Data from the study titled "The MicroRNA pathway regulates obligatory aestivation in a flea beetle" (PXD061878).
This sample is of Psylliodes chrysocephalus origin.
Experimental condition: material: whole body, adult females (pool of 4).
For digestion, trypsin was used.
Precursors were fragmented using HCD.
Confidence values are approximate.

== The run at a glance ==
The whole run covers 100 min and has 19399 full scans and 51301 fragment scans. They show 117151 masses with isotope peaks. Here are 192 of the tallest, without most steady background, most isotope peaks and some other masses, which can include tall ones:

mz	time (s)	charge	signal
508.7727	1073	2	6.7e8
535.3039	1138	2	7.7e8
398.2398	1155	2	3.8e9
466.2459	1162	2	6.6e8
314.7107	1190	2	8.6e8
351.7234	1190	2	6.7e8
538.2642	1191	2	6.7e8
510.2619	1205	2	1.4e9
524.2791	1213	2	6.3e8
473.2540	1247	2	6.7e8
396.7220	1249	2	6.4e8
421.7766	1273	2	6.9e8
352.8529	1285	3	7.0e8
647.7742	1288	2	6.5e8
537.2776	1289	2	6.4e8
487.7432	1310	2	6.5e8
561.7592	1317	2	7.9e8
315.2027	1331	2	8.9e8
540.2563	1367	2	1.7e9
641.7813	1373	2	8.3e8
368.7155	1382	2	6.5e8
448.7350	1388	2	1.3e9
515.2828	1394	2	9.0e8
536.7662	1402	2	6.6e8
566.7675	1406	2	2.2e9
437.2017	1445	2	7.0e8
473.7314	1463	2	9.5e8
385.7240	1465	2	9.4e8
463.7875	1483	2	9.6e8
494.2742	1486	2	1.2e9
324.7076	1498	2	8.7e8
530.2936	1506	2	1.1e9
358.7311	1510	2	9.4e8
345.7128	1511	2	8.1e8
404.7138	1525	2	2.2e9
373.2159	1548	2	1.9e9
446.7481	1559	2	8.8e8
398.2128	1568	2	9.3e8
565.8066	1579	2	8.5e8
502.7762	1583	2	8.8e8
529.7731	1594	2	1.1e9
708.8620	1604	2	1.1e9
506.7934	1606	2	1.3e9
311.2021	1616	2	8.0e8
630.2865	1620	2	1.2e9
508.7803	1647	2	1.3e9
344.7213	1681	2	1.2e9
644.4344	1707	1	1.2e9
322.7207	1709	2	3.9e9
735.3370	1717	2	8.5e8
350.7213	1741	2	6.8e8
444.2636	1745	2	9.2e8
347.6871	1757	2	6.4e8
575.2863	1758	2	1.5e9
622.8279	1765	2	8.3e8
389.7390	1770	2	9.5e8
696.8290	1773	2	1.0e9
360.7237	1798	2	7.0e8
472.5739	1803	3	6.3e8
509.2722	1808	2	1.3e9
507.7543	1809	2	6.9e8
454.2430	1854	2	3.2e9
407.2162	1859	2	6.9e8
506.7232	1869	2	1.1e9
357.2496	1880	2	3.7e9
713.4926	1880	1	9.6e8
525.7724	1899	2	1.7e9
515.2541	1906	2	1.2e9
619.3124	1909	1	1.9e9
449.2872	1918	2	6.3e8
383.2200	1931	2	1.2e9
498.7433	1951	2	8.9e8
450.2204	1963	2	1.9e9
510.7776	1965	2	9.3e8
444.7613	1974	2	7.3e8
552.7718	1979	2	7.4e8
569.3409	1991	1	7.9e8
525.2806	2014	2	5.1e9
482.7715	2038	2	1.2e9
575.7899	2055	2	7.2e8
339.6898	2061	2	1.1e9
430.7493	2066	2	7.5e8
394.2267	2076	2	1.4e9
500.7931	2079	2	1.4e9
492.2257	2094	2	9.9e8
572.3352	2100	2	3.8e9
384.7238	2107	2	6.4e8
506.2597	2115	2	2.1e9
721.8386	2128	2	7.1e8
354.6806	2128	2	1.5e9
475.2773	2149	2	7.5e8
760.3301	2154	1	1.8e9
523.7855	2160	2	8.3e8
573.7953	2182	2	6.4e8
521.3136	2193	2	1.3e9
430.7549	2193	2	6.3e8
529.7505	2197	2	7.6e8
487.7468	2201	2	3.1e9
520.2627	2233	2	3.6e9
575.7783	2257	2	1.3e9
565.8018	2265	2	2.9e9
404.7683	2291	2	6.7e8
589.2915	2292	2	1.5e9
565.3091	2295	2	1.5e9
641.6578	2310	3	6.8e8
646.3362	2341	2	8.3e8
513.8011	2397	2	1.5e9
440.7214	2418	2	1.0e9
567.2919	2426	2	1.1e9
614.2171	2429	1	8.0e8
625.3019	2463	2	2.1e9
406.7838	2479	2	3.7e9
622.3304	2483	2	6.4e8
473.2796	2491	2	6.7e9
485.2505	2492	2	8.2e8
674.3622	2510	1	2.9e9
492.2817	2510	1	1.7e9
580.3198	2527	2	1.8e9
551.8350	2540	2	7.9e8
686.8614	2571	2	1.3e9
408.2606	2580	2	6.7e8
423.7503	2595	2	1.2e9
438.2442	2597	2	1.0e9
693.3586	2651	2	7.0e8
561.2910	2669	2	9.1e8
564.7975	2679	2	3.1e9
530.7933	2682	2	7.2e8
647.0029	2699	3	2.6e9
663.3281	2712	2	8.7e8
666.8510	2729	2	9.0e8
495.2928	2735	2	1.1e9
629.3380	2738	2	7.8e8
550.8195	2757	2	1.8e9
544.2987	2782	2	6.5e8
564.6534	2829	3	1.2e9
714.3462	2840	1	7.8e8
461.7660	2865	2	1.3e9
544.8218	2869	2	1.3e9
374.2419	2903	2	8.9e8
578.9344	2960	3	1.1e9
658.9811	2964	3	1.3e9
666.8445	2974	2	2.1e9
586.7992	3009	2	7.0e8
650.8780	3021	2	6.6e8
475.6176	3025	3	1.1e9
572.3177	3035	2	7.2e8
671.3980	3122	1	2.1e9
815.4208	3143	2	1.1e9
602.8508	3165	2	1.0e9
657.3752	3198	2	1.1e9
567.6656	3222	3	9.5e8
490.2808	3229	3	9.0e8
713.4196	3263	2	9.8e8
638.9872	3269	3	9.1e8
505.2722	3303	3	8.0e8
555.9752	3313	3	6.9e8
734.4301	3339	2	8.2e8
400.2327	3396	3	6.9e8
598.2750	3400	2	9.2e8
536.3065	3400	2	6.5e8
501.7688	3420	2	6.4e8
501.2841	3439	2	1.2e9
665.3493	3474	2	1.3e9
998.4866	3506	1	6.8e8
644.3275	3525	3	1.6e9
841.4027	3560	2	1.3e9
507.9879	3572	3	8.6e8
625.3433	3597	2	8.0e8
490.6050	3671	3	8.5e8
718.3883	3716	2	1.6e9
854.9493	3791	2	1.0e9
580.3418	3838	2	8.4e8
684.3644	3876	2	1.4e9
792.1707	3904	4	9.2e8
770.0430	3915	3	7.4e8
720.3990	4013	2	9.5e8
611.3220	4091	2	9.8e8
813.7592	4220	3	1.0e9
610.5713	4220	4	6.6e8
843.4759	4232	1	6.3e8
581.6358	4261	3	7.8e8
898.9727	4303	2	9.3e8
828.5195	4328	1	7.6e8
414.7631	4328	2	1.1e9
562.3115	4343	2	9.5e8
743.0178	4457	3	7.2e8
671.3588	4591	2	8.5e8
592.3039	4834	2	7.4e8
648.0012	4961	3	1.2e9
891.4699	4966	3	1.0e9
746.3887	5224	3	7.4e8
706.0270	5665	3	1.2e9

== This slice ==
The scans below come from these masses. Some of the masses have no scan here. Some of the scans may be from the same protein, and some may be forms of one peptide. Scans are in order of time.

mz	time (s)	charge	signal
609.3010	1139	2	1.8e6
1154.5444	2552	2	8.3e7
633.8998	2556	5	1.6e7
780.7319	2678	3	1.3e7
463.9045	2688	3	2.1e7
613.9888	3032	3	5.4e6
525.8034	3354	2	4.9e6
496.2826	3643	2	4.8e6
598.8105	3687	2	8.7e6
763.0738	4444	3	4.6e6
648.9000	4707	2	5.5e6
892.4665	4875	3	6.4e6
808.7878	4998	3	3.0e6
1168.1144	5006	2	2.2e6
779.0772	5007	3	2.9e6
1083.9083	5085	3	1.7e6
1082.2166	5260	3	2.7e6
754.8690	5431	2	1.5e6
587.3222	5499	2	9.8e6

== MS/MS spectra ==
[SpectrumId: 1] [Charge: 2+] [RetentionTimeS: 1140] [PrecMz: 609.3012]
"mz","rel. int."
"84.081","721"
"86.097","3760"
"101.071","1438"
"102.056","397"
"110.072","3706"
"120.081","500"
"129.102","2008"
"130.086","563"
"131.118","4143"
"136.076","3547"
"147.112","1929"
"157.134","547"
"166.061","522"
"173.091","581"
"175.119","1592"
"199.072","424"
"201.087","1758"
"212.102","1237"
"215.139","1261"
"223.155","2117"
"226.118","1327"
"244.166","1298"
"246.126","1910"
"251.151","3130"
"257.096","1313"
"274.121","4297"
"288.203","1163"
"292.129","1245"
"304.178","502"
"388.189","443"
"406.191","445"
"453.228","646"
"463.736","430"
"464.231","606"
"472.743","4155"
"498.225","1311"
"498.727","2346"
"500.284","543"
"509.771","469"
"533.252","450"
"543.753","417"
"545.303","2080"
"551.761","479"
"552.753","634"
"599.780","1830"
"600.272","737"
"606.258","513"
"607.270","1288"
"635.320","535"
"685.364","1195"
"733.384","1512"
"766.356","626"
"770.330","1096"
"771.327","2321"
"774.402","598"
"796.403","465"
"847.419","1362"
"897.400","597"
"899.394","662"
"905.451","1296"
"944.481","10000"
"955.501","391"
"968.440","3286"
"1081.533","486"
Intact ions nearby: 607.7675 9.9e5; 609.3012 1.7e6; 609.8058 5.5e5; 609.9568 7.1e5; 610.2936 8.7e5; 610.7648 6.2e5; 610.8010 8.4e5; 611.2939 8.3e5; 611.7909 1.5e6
Plausible peptides: {"LC(cam)PNSTGAEIR": 0.95}
Assignments:
imm(L/I)	86.097
imm(E)	102.056
y1	175.119
a2	246.126
b2	274.121
y2	288.203
y9-H2O²⁺	463.736
y9-NH3²⁺	464.231
y9²⁺	472.743
y10-H2O²⁺	543.753
y5	545.303
y10²⁺	552.753
y7	733.384
y8	847.419
y9	944.481
Apparently also in the isolation window: HLAMMPHPER/2 at m/z 609.80, with b2 251.151, b4 453.228, y5 635.320, y7 897.400, y8 968.440, y9 1081.533

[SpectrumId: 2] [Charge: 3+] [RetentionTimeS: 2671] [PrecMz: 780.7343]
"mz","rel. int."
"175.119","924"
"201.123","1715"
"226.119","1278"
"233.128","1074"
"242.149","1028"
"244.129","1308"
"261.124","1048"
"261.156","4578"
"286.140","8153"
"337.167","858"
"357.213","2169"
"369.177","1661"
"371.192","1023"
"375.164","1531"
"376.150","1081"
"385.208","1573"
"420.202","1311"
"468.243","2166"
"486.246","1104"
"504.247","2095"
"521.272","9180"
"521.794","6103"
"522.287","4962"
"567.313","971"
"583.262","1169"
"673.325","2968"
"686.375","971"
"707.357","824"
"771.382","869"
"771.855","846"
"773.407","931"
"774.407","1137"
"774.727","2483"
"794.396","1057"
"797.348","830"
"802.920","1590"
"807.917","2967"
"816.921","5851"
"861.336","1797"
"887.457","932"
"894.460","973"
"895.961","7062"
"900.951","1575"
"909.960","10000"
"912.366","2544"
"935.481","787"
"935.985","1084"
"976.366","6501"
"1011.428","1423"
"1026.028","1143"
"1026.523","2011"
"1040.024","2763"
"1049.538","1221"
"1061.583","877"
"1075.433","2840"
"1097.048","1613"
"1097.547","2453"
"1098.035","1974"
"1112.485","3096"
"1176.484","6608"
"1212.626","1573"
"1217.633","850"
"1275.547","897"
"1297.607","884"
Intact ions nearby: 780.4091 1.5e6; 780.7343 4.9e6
Plausible peptides: unidentified
Part of the spectrum fits: VGEVTVDMM(ox)YGGMR/2 at m/z 780.85, with y1 175.119, b3 286.140, b4 385.208, y4 420.202, y5 583.262, y7 861.336, y8 976.366, y9 1075.433, y10 1176.484, y11 1275.547

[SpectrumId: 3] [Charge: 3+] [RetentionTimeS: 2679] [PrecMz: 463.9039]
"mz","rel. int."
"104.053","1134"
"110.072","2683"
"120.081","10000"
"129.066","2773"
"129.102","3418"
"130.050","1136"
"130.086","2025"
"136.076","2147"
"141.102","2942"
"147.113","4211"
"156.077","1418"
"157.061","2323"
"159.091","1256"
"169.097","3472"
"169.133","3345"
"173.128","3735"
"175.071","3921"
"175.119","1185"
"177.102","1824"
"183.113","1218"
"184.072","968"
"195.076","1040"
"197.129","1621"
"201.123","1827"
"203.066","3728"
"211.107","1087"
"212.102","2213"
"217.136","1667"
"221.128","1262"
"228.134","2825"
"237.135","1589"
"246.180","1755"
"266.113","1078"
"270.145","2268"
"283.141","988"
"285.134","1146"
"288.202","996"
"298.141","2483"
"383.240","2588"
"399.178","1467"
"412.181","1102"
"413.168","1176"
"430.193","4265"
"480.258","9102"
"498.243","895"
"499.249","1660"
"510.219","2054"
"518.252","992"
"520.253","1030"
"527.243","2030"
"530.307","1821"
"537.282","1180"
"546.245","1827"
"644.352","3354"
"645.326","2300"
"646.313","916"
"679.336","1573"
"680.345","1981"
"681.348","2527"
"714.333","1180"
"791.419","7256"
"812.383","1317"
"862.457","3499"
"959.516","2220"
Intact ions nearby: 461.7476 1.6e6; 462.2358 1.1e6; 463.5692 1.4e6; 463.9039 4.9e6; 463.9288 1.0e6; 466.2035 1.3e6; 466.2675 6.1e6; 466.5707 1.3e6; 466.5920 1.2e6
Plausible peptides: {"ISNDPLWQKC(cam)K picked at isotope +1": 0.40}
Assignments:
y1-H2O	129.102
y1-NH3	130.086
y1	147.113
imm(W)	159.091
a2	173.128
b2-H2O	183.113
b2	201.123
b3-NH3	298.141
b4-H2O	412.181
b4-NH3	413.168
b4	430.193
y7²⁺	480.258
a5	499.249
b5-NH3	510.219
b5	527.243
y6	862.457
y7	959.516

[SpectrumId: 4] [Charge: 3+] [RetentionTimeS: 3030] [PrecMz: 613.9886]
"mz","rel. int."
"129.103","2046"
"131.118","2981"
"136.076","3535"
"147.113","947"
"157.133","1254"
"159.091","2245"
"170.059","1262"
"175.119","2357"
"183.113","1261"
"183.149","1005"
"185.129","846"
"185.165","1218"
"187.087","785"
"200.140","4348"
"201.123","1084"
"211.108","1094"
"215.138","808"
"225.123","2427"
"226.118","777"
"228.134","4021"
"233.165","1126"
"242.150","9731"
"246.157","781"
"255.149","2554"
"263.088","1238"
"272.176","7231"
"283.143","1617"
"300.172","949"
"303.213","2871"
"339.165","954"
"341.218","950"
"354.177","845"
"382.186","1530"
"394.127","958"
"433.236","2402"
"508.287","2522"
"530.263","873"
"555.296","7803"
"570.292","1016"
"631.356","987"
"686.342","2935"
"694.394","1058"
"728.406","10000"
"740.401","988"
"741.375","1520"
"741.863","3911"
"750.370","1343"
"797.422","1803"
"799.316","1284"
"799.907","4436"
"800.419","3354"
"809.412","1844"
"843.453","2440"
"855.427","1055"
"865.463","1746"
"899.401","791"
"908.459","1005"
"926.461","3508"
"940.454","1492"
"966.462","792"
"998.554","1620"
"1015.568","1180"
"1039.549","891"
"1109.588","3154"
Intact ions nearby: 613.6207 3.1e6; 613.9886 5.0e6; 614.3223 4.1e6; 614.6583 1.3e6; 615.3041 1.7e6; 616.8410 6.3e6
Plausible peptides: {"IQVQFDPFHPNAVTAR": 0.99}
Assignments:
y1	175.119
int(VT-H2O)	183.113
int(QV-CO)	200.140
int(VT)	201.123
b2-NH3	225.123
int(QV)	228.134
b2	242.150
y2	246.157
b3	341.218
int(PFH)	382.186
y8²⁺	433.236
y10²⁺	555.296
y6	631.356
y12²⁺	686.342
y7	728.406
y13-H2O²⁺	741.375
y13-NH3²⁺	741.863
y13²⁺	750.370
y14²⁺	799.907
y15-NH3²⁺	855.427
y8	865.463
y10	1109.588
Apparently also in the isolation window: WIEGPLGYYK/2 at m/z 613.32, with y1 147.113, b2 300.172, y4 530.263, y6 740.401, y7 797.422, y8 926.461, y9 1039.549

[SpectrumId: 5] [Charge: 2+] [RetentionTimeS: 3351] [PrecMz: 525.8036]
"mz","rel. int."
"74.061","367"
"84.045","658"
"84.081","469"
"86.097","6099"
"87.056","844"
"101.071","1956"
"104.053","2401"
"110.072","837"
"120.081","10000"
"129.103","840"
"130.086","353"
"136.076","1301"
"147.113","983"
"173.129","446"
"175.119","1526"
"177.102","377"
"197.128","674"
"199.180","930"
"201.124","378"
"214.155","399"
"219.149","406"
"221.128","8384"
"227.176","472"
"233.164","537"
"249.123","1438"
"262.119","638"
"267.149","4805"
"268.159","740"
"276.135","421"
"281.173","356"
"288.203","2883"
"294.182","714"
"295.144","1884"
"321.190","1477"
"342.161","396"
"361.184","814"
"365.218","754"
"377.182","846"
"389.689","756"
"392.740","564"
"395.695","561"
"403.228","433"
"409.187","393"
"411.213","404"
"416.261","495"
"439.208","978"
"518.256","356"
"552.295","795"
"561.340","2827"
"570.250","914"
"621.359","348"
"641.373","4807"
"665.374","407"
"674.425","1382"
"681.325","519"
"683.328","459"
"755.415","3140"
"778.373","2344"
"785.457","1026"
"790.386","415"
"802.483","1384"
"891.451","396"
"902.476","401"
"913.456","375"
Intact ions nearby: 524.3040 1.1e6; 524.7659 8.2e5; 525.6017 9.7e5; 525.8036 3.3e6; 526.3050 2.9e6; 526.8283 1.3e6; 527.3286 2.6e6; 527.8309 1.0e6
Plausible peptides: {"TFQLPVAFK": 0.99}
Assignments:
a1	74.061
imm(Q-NH3)	84.045
imm(K-NH3)	84.081
imm(L/I)	86.097
imm(Q)	101.071
imm(F)	120.081
y1-H2O	129.103
y1-NH3	130.086
y1	147.113
int(PV)	197.128
a2	221.128
b2	249.123
int(FQ)	276.135
y5²⁺	281.173
y2	294.182
y3	365.218
b3	377.182
y5	561.340
y6	674.425
y7-NH3	785.457
y7	802.483
Apparently also in the isolation window: FFNPQQLR/2 at m/z 525.28, with y1 175.119, y2 288.203, b2 295.144, b3 409.187, y3 416.261, y5 641.373, y6 755.415

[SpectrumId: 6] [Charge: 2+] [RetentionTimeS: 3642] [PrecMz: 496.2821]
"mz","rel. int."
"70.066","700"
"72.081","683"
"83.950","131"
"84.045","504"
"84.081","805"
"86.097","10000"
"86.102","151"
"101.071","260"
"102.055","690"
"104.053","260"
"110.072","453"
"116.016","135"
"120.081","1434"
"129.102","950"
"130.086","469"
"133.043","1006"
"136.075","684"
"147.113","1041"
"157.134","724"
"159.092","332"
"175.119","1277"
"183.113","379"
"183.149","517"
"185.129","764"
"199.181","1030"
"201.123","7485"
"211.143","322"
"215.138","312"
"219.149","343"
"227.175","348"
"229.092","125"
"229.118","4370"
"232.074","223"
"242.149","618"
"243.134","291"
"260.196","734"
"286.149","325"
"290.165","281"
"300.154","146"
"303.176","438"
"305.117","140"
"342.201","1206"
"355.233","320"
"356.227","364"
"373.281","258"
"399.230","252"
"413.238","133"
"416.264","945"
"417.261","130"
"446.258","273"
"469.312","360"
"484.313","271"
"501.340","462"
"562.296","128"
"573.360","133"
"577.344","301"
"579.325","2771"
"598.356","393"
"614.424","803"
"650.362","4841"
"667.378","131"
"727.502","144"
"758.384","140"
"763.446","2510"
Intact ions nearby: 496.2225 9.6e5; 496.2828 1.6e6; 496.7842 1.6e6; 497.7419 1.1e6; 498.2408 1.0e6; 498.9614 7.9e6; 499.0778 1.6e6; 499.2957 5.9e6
Plausible peptides: {"DLLAYLQR": 0.99}
Assignments:
imm(Q-NH3)	84.045
imm(L/I)	86.097
imm(Q)	101.071
imm(Y)	136.075
int(LA-CO)	157.134
y1	175.119
int(LA)	185.129
int(LL-CO)	199.181
a2	201.123
int(LL)	227.175
b2	229.118
int(LQ)	242.149
y2-NH3	286.149
y4²⁺	290.165
y2	303.176
b3	342.201
y3-NH3	399.230
b4	413.238
y3	416.264
y4-NH3	562.296
y4	579.325
y5	650.362
y6	763.446

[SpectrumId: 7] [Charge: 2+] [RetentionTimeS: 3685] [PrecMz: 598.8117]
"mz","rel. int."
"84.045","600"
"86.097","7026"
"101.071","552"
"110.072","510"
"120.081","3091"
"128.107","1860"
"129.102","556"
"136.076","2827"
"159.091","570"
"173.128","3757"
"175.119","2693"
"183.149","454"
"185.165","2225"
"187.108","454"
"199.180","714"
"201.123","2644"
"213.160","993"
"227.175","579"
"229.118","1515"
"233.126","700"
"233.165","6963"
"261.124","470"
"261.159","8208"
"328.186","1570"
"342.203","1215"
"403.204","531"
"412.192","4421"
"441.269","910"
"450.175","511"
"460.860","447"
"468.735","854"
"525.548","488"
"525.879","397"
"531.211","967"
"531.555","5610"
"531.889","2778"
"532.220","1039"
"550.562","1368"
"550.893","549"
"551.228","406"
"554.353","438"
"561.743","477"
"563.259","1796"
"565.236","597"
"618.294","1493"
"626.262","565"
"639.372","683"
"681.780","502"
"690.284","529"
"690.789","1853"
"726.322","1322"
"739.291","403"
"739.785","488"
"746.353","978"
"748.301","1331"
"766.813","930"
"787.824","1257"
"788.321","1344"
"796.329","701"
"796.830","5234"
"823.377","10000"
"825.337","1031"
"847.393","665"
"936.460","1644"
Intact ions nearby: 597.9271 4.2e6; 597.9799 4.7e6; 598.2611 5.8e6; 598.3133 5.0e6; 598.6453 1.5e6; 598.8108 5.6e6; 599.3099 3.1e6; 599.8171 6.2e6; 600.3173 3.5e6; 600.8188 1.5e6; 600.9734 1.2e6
Plausible peptides: {"LFLPYLC(cam)DR": 0.99}
Assignments:
imm(L/I)	86.097
imm(F)	120.081
imm(Y)	136.076
y1	175.119
int(PY-CO)	233.126
a2	233.165
int(PY)	261.124
b2	261.159
y6²⁺	412.192
y3	450.175
y7²⁺	468.735
y4	563.259
y5	726.322
y6	823.377
y7	936.460

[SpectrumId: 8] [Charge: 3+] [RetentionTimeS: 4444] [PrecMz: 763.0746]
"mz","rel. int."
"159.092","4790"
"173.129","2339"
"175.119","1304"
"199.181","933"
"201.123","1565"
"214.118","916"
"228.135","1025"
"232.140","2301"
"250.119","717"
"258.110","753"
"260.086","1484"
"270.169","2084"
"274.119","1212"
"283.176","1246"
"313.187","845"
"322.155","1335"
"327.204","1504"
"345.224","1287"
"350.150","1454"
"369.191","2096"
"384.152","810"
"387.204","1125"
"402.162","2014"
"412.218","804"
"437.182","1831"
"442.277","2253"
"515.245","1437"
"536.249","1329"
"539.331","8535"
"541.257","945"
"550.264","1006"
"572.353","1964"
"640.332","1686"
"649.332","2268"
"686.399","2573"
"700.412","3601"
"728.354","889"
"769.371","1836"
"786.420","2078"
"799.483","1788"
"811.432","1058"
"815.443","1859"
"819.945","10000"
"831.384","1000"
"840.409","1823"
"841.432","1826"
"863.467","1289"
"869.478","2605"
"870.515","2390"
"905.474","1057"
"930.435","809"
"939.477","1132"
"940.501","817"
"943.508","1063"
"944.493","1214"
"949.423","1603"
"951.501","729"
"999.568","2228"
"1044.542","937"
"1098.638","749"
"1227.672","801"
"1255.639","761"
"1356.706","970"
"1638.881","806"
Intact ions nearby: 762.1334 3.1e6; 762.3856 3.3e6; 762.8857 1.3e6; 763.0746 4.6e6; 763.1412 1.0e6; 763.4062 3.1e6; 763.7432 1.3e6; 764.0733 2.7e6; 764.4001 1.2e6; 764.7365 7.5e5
Plausible peptides: {"ISWYVPGKEEVEAVQNLLGR": 0.99}
Assignments:
imm(W)	159.092
a2	173.129
y1	175.119
b2	201.123
int(VQ)	228.135
y2	232.140
int(SW)	274.119
int(PGK)	283.176
int(WY-CO)	322.155
y3	345.224
int(WY)	350.150
b3-H2O	369.191
b3	387.204
int(PGKE)	412.218
int(SWY)	437.182
int(SWYV)	536.249
b4	550.264
y5	572.353
int(PGKEEV)	640.332
b5	649.332
y6	700.412
y7	799.483
y15-NH3²⁺	811.432
y15²⁺	819.945
y16²⁺	869.478
y8	870.515
y9	999.568
y10	1098.638
y11	1227.672
y12	1356.706
y15	1638.881

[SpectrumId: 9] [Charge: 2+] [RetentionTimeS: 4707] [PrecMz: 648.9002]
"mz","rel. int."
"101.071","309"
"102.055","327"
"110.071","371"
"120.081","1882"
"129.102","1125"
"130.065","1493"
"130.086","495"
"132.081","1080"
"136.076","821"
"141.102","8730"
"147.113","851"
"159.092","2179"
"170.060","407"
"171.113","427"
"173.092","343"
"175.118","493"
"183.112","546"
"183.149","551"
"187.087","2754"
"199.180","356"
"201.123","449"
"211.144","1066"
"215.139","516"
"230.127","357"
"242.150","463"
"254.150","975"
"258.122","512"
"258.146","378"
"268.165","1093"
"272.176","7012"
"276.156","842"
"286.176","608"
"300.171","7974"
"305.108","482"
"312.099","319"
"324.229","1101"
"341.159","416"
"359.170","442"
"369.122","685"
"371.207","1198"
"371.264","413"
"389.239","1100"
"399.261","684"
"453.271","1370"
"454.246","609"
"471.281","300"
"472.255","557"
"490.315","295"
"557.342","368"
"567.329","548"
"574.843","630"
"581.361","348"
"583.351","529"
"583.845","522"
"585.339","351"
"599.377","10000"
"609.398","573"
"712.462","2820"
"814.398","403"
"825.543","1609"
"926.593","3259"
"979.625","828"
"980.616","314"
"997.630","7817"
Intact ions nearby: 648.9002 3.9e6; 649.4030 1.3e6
Plausible peptides: {"LWATLIPLLEK": 0.99}
Assignments:
imm(E)	102.055
y1-H2O	129.102
y1-NH3	130.086
y1	147.113
imm(W)	159.092
int(AT)	173.092
int(IP-CO)	183.149
int(IP)	211.144
int(TL)	215.139
int(WA-CO)	230.127
int(WA)	258.122
y2-H2O	258.146
int(ATL-H2O)	268.165
a2	272.176
y2	276.156
int(ATL)	286.176
b2	300.171
int(LIP)	324.229
int(WAT-H2O)	341.159
int(WAT)	359.170
b3	371.207
y3	389.239
int(ATLI)	399.261
int(PLLE)	453.271
b4-H2O	454.246
b4	472.255
y9-H2O²⁺	490.315
a5	557.342
b5-H2O	567.329
y5-H2O	581.361
y10-H2O²⁺	583.351
y10-NH3²⁺	583.845
b5	585.339
y5	599.377
y6	712.462
y7	825.543
y8	926.593
y9-H2O	979.625
y9	997.630

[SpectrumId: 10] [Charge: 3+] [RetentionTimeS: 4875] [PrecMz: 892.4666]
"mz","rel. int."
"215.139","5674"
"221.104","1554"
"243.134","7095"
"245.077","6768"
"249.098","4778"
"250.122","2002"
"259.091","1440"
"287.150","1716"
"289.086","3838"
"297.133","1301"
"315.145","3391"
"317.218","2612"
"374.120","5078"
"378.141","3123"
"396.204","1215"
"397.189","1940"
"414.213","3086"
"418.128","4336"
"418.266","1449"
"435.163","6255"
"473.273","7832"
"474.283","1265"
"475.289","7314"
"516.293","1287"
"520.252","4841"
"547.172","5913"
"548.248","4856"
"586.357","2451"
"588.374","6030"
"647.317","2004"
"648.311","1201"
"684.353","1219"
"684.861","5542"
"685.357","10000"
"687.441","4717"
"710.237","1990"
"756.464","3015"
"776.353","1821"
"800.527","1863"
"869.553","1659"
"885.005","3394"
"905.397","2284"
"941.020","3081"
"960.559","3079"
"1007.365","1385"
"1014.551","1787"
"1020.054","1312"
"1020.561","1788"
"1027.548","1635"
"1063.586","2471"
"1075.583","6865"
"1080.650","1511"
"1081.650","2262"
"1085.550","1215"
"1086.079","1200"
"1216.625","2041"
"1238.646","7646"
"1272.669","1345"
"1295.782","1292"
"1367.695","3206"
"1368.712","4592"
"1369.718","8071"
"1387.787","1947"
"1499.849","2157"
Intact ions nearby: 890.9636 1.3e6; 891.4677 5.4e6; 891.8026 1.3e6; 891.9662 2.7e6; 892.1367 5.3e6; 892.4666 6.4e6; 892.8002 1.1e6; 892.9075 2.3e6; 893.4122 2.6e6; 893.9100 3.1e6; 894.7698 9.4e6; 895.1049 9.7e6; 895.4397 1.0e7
Plausible peptides: {"IEFDMGTPFHPYEQLLAVLPAASK picked at isotope +1": 0.90}
Assignments:
a2	215.139
b2	243.134
y5	473.273
y6	586.357
y8	756.464
y9	869.553
y17²⁺	941.020
y19²⁺	1020.054
y19²⁺ iso1	1020.561
y22²⁺	1216.625
y14	1499.849

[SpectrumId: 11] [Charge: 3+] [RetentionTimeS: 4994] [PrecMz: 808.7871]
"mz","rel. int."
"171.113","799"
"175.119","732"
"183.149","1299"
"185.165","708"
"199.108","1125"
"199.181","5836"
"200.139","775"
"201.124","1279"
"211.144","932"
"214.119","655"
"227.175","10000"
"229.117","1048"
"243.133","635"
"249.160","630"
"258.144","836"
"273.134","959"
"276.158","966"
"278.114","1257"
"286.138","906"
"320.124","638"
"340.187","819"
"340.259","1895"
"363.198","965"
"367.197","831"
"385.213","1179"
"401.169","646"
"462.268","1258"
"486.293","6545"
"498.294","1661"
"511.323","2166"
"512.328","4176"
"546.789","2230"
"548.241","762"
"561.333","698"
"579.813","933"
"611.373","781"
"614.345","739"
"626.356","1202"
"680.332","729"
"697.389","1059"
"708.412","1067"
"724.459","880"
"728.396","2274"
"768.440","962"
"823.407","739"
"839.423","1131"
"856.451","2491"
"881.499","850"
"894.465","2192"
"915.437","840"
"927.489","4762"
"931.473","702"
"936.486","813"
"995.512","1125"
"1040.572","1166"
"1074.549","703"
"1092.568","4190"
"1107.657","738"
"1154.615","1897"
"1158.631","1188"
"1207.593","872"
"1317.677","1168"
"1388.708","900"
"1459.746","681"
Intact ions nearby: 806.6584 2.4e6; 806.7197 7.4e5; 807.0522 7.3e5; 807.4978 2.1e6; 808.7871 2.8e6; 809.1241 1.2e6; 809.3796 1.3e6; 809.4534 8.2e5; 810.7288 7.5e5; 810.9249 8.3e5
Plausible peptides: {"LIIPTSVIQAAYNLAQNQPLEK": 0.99}
Assignments:
int(PT-CO)	171.113
int(IP-CO)	183.149
int(PT)	199.108
a2	199.181
int(IP)	211.144
b2	227.175
int(LE)	243.133
y2-H2O	258.144
y2	276.158
int(YN)	278.114
int(PTS)	286.138
int(PLE)	340.187
b3	340.259
y4	486.293
int(PTSVI)	498.294
y5	614.345
b7	724.459
y6	728.396
y7-NH3	839.423
y7	856.451
y8	927.489
y9	1040.572
y10	1154.615
y11	1317.677
y12	1388.708
y13	1459.746

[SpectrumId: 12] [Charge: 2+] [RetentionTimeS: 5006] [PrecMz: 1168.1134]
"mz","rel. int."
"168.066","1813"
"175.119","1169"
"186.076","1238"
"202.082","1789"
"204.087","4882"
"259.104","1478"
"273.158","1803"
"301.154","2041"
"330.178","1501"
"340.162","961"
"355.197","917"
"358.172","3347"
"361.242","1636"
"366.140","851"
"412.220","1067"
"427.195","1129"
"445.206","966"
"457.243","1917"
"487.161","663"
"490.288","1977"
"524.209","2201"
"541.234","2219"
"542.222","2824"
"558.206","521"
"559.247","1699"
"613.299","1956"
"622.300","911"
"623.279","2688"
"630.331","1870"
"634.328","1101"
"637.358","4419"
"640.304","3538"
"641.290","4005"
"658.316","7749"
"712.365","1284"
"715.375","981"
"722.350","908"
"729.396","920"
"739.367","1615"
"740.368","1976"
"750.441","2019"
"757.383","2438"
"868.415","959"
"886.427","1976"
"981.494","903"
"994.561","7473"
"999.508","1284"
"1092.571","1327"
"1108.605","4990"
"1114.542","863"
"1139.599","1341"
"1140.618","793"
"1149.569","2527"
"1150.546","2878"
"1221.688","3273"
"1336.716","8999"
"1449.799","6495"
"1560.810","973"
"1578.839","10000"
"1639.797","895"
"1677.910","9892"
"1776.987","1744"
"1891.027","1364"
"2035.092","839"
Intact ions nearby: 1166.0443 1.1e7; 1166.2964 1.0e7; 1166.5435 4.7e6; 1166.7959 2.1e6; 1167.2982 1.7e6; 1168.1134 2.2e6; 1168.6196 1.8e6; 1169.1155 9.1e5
Plausible peptides: {"SGGVGSNVVEIDINPFLFETLK": 0.99}
Assignments:
b3	202.082
int(GSN)	259.104
a4	273.158
b4	301.154
a5	330.178
b5-H2O	340.162
b5	358.172
y3	361.242
b6-H2O	427.195
b6	445.206
y4	490.288
b7-H2O	541.234
b7-NH3	542.222
b7	559.247
int(PFLFE)	634.328
y5	637.358
b8-H2O	640.304
b8-NH3	641.290
b8	658.316
b9-H2O	739.367
y6	750.441
b9	757.383
b10-H2O	868.415
b10	886.427
b11-H2O	981.494
y8	994.561
b11	999.508
y9	1108.605
b12	1114.542
y10	1221.688
y11	1336.716
y12	1449.799
y13	1578.839
y14	1677.910
y15	1776.987
y16	1891.027
y18	2035.092

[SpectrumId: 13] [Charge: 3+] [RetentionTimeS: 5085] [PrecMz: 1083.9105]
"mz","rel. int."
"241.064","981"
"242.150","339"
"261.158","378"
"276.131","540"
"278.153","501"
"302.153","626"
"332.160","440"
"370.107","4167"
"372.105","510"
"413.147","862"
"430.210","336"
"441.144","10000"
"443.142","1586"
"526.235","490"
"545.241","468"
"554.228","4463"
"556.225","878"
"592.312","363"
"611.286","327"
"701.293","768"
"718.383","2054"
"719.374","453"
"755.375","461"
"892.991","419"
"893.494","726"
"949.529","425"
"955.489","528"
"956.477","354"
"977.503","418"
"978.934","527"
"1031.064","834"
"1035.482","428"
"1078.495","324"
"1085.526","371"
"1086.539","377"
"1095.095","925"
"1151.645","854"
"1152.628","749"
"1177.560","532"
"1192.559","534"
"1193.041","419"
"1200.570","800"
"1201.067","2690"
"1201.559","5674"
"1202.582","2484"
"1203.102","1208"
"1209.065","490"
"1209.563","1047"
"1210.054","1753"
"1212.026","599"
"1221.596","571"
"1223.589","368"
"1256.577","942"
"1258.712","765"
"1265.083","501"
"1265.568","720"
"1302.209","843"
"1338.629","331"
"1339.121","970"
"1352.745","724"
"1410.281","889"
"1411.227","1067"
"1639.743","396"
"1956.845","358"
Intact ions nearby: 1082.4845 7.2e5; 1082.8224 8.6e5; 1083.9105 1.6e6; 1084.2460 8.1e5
Plausible peptides: {"MGLQDTSLTLQYLSC(cam)LRPNIIIPMTLEK picked at isotope +1": 0.90}
Assignments:
b3	302.153
b4	430.210
b5	545.241
y6	718.383
y15²⁺	892.991
y15²⁺ iso1	893.494
y16²⁺	949.529
y17²⁺	1031.064
y18²⁺	1095.095
y19²⁺	1151.645
y21²⁺	1258.712
y22²⁺	1302.209
y23²⁺	1352.745
y24²⁺	1410.281

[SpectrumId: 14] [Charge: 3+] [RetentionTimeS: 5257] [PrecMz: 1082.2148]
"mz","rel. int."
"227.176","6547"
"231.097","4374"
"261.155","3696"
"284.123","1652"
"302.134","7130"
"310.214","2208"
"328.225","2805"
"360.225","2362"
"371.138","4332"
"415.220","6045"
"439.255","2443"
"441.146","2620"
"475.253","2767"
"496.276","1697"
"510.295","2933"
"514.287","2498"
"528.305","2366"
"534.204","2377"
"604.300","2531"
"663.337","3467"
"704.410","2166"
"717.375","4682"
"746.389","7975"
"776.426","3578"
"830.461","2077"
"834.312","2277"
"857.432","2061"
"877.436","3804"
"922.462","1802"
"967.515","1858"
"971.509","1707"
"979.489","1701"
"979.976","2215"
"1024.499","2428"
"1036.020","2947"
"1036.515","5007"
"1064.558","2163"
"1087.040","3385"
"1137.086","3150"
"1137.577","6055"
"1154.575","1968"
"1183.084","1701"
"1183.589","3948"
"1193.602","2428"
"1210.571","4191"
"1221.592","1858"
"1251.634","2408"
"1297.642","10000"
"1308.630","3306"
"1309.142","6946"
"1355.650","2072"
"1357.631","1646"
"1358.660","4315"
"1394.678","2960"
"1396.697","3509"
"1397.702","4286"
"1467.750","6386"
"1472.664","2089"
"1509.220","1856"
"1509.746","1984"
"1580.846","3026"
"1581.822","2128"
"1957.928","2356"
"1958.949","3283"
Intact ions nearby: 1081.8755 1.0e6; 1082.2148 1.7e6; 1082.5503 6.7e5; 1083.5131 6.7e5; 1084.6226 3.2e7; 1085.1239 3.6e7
Plausible peptides: {"ILTEAVDDITTIDDFLAVSEN(deam)HILEDVNK picked at isotope +1": 0.55, "ILTEAVDDITTIDDFLAVSENHILEDVNK picked at isotope +2": 0.35}
Assignments, assuming the first:
b2	227.176
int(TE)	231.097
y2	261.155
int(TEA-H2O)	284.123
int(TEA)	302.134
b3-H2O	310.214
b3	328.225
y3	360.225
int(LTEA)	415.220
b4-H2O	439.255
y4	475.253
b5-H2O	510.295
b5	528.305
y5	604.300
y6	717.375
y7	830.461
b8	857.432
y16²⁺	922.462
y8	967.515
y17²⁺	979.976
y18²⁺	1036.515
y9-H2O	1064.558
y19²⁺	1087.040
y20²⁺	1137.577
b11-H2O	1154.575
y10-H2O	1193.602
y22²⁺	1251.634
y23²⁺	1309.142
y24²⁺	1358.660
y12	1397.702
y27²⁺	1509.220
y14	1581.822
y17	1958.949

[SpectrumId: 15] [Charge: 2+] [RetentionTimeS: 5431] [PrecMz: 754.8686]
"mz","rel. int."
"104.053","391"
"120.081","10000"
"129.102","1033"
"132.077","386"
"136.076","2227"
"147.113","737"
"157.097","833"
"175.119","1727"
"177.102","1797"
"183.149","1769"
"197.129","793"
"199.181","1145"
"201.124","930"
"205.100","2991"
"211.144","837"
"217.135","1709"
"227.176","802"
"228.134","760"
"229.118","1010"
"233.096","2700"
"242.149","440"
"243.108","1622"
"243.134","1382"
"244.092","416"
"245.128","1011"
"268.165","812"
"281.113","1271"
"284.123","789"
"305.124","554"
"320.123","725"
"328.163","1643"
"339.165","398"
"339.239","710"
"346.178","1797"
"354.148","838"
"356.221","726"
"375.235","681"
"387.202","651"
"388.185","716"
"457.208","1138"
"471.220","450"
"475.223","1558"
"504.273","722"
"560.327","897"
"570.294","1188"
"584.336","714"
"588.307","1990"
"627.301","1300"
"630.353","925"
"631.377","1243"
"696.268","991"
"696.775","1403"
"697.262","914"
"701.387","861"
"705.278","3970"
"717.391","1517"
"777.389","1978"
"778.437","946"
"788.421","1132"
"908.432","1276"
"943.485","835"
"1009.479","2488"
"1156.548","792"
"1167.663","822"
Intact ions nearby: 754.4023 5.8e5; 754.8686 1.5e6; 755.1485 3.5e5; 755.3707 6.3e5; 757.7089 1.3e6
Plausible peptides: {"TMLELLNQLDGFD": 0.70, "TMLELINQLDGFD": 0.30}
Assignments, assuming the first:
imm(M)	104.053
imm(F)	120.081
a2	205.100
b2	233.096
y2	281.113
y3-H2O	320.123
b3-H2O	328.163
b3	346.178
b4-H2O	457.208
int(NQLD)	471.220
b4	475.223
b5-H2O	570.294
b5	588.307
b6	701.387
b8	943.485

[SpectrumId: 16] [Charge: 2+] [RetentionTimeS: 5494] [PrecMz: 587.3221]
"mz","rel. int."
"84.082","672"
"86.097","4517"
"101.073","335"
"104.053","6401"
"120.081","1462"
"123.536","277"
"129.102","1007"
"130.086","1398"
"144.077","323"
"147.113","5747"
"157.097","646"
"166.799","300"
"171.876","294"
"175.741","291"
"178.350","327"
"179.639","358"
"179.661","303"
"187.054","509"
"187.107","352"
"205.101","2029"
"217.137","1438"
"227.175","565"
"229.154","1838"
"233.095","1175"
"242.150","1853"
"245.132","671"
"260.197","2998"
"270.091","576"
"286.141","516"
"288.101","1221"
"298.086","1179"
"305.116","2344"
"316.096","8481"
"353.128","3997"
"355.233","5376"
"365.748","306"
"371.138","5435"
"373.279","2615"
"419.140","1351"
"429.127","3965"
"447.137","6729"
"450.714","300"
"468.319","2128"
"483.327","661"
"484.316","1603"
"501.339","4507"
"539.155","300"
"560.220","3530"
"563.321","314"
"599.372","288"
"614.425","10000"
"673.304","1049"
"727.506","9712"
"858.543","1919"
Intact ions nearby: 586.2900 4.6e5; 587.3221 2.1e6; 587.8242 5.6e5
Plausible peptides: {"C(pyrocam)ATMLIQLLK": 0.70}
Assignments:
imm(K-NH3)	84.082
imm(L/I)	86.097
imm(M)	104.053
y1-H2O	129.102
y1-NH3	130.086
y1	147.113
a2	187.054
int(TM-CO)	205.101
int(ML-CO)	217.137
int(LI)	227.175
int(TM)	233.095
int(IQ)	242.150
int(ML)	245.132
y2	260.197
a3	288.101
b3-H2O	298.086
b3	316.096
int(LIQ)	355.233
y3	373.279
a4	419.140
b4-H2O	429.127
b4	447.137
int(LIQL)	468.319
y4-H2O	483.327
y4-NH3	484.316
y4	501.339
b5	560.220
y5	614.425
b6	673.304
y6	727.506
y7	858.543

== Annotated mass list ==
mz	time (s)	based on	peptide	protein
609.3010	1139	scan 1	LC(cam)PNSTGAEIR	26S proteasome regulatory subunit 7 (A0A9P0CI22)
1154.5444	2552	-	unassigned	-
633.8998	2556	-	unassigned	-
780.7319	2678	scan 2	unassigned	-
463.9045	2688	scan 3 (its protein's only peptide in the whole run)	ISNDPLWQKC(cam)K picked at isotope +1 (only a guess)	5'-3' exoribonuclease 1 (A0A9P0D265), if the peptide is right (rests on one peptide)
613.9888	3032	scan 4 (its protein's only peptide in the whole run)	IQVQFDPFHPNAVTAR	Large ribosomal subunit protein mL53 (A0A9P0CMR7) (rests on one peptide)
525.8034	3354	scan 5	TFQLPVAFK	Proteasome activator complex subunit 4 (A0A9P0D161)
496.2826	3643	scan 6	DLLAYLQR	Catenin alpha (A0A9P0CQ67)
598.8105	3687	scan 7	LFLPYLC(cam)DR	Proteasome activator complex subunit 4 (A0A9P0D161)
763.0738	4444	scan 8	ISWYVPGKEEVEAVQNLLGR	Proteasome activator complex subunit 4 (A0A9P0D161)
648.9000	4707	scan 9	LWATLIPLLEK	Proteasome activator complex subunit 4 (A0A9P0D161)
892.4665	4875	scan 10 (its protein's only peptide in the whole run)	IEFDMGTPFHPYEQLLAVLPAASK picked at isotope +1	5'-3' exoribonuclease 1 (A0A9P0D265) (rests on one peptide)
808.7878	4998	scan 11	LIIPTSVIQAAYNLAQNQPLEK	Proteasome activator complex subunit 4 (A0A9P0D161)
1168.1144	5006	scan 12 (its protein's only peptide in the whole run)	SGGVGSNVVEIDINPFLFETLK	Uncharacterized protein (A0A9P0CQQ0) (rests on one peptide)
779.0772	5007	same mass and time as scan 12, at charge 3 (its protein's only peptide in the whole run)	SGGVGSNVVEIDINPFLFETLK	Uncharacterized protein (A0A9P0CQQ0) (rests on one peptide)
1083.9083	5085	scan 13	MGLQDTSLTLQYLSC(cam)LRPNIIIPMTLEK picked at isotope +1	Proteasome activator complex subunit 4 (A0A9P0D161)
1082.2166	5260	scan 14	ILTEAVDDITTIDDFLAVSEN(deam)HILEDVNK picked at isotope +1 (uncertain)	Catenin alpha (A0A9P0CQ67)
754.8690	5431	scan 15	TMLELLNQLDGFD (I or L uncertain)	26S proteasome regulatory subunit 7 (A0A9P0CI22)
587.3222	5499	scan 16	C(pyrocam)ATMLIQLLK (uncertain)	Proteasome activator complex subunit 4 (A0A9P0D161), if the peptide is right

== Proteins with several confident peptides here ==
- Scans 1 and 15: 2 peptides of 26S proteasome regulatory subunit 7 (PSYICH_LOCUS1167, A0A9P0CI22). These scans cover residues 299-311 and 377-387 of its 434 residues.
- Scans 5, 7, 8, 9, 11 and 13: 6 peptides of Proteasome activator complex subunit 4 (PSYICH_LOCUS8718, A0A9P0D161). These scans cover residues 275-283, 399-426, 635-643, 757-776, 1076-1097 and 1382-1392 of its 1812 residues. Scan 16 may belong here too.
- Scans 6 and 14: 2 peptides of Catenin alpha (PSYICH_LOCUS4580, A0A9P0CQ67). These scans cover residues 491-519 and 778-785 of its 907 residues.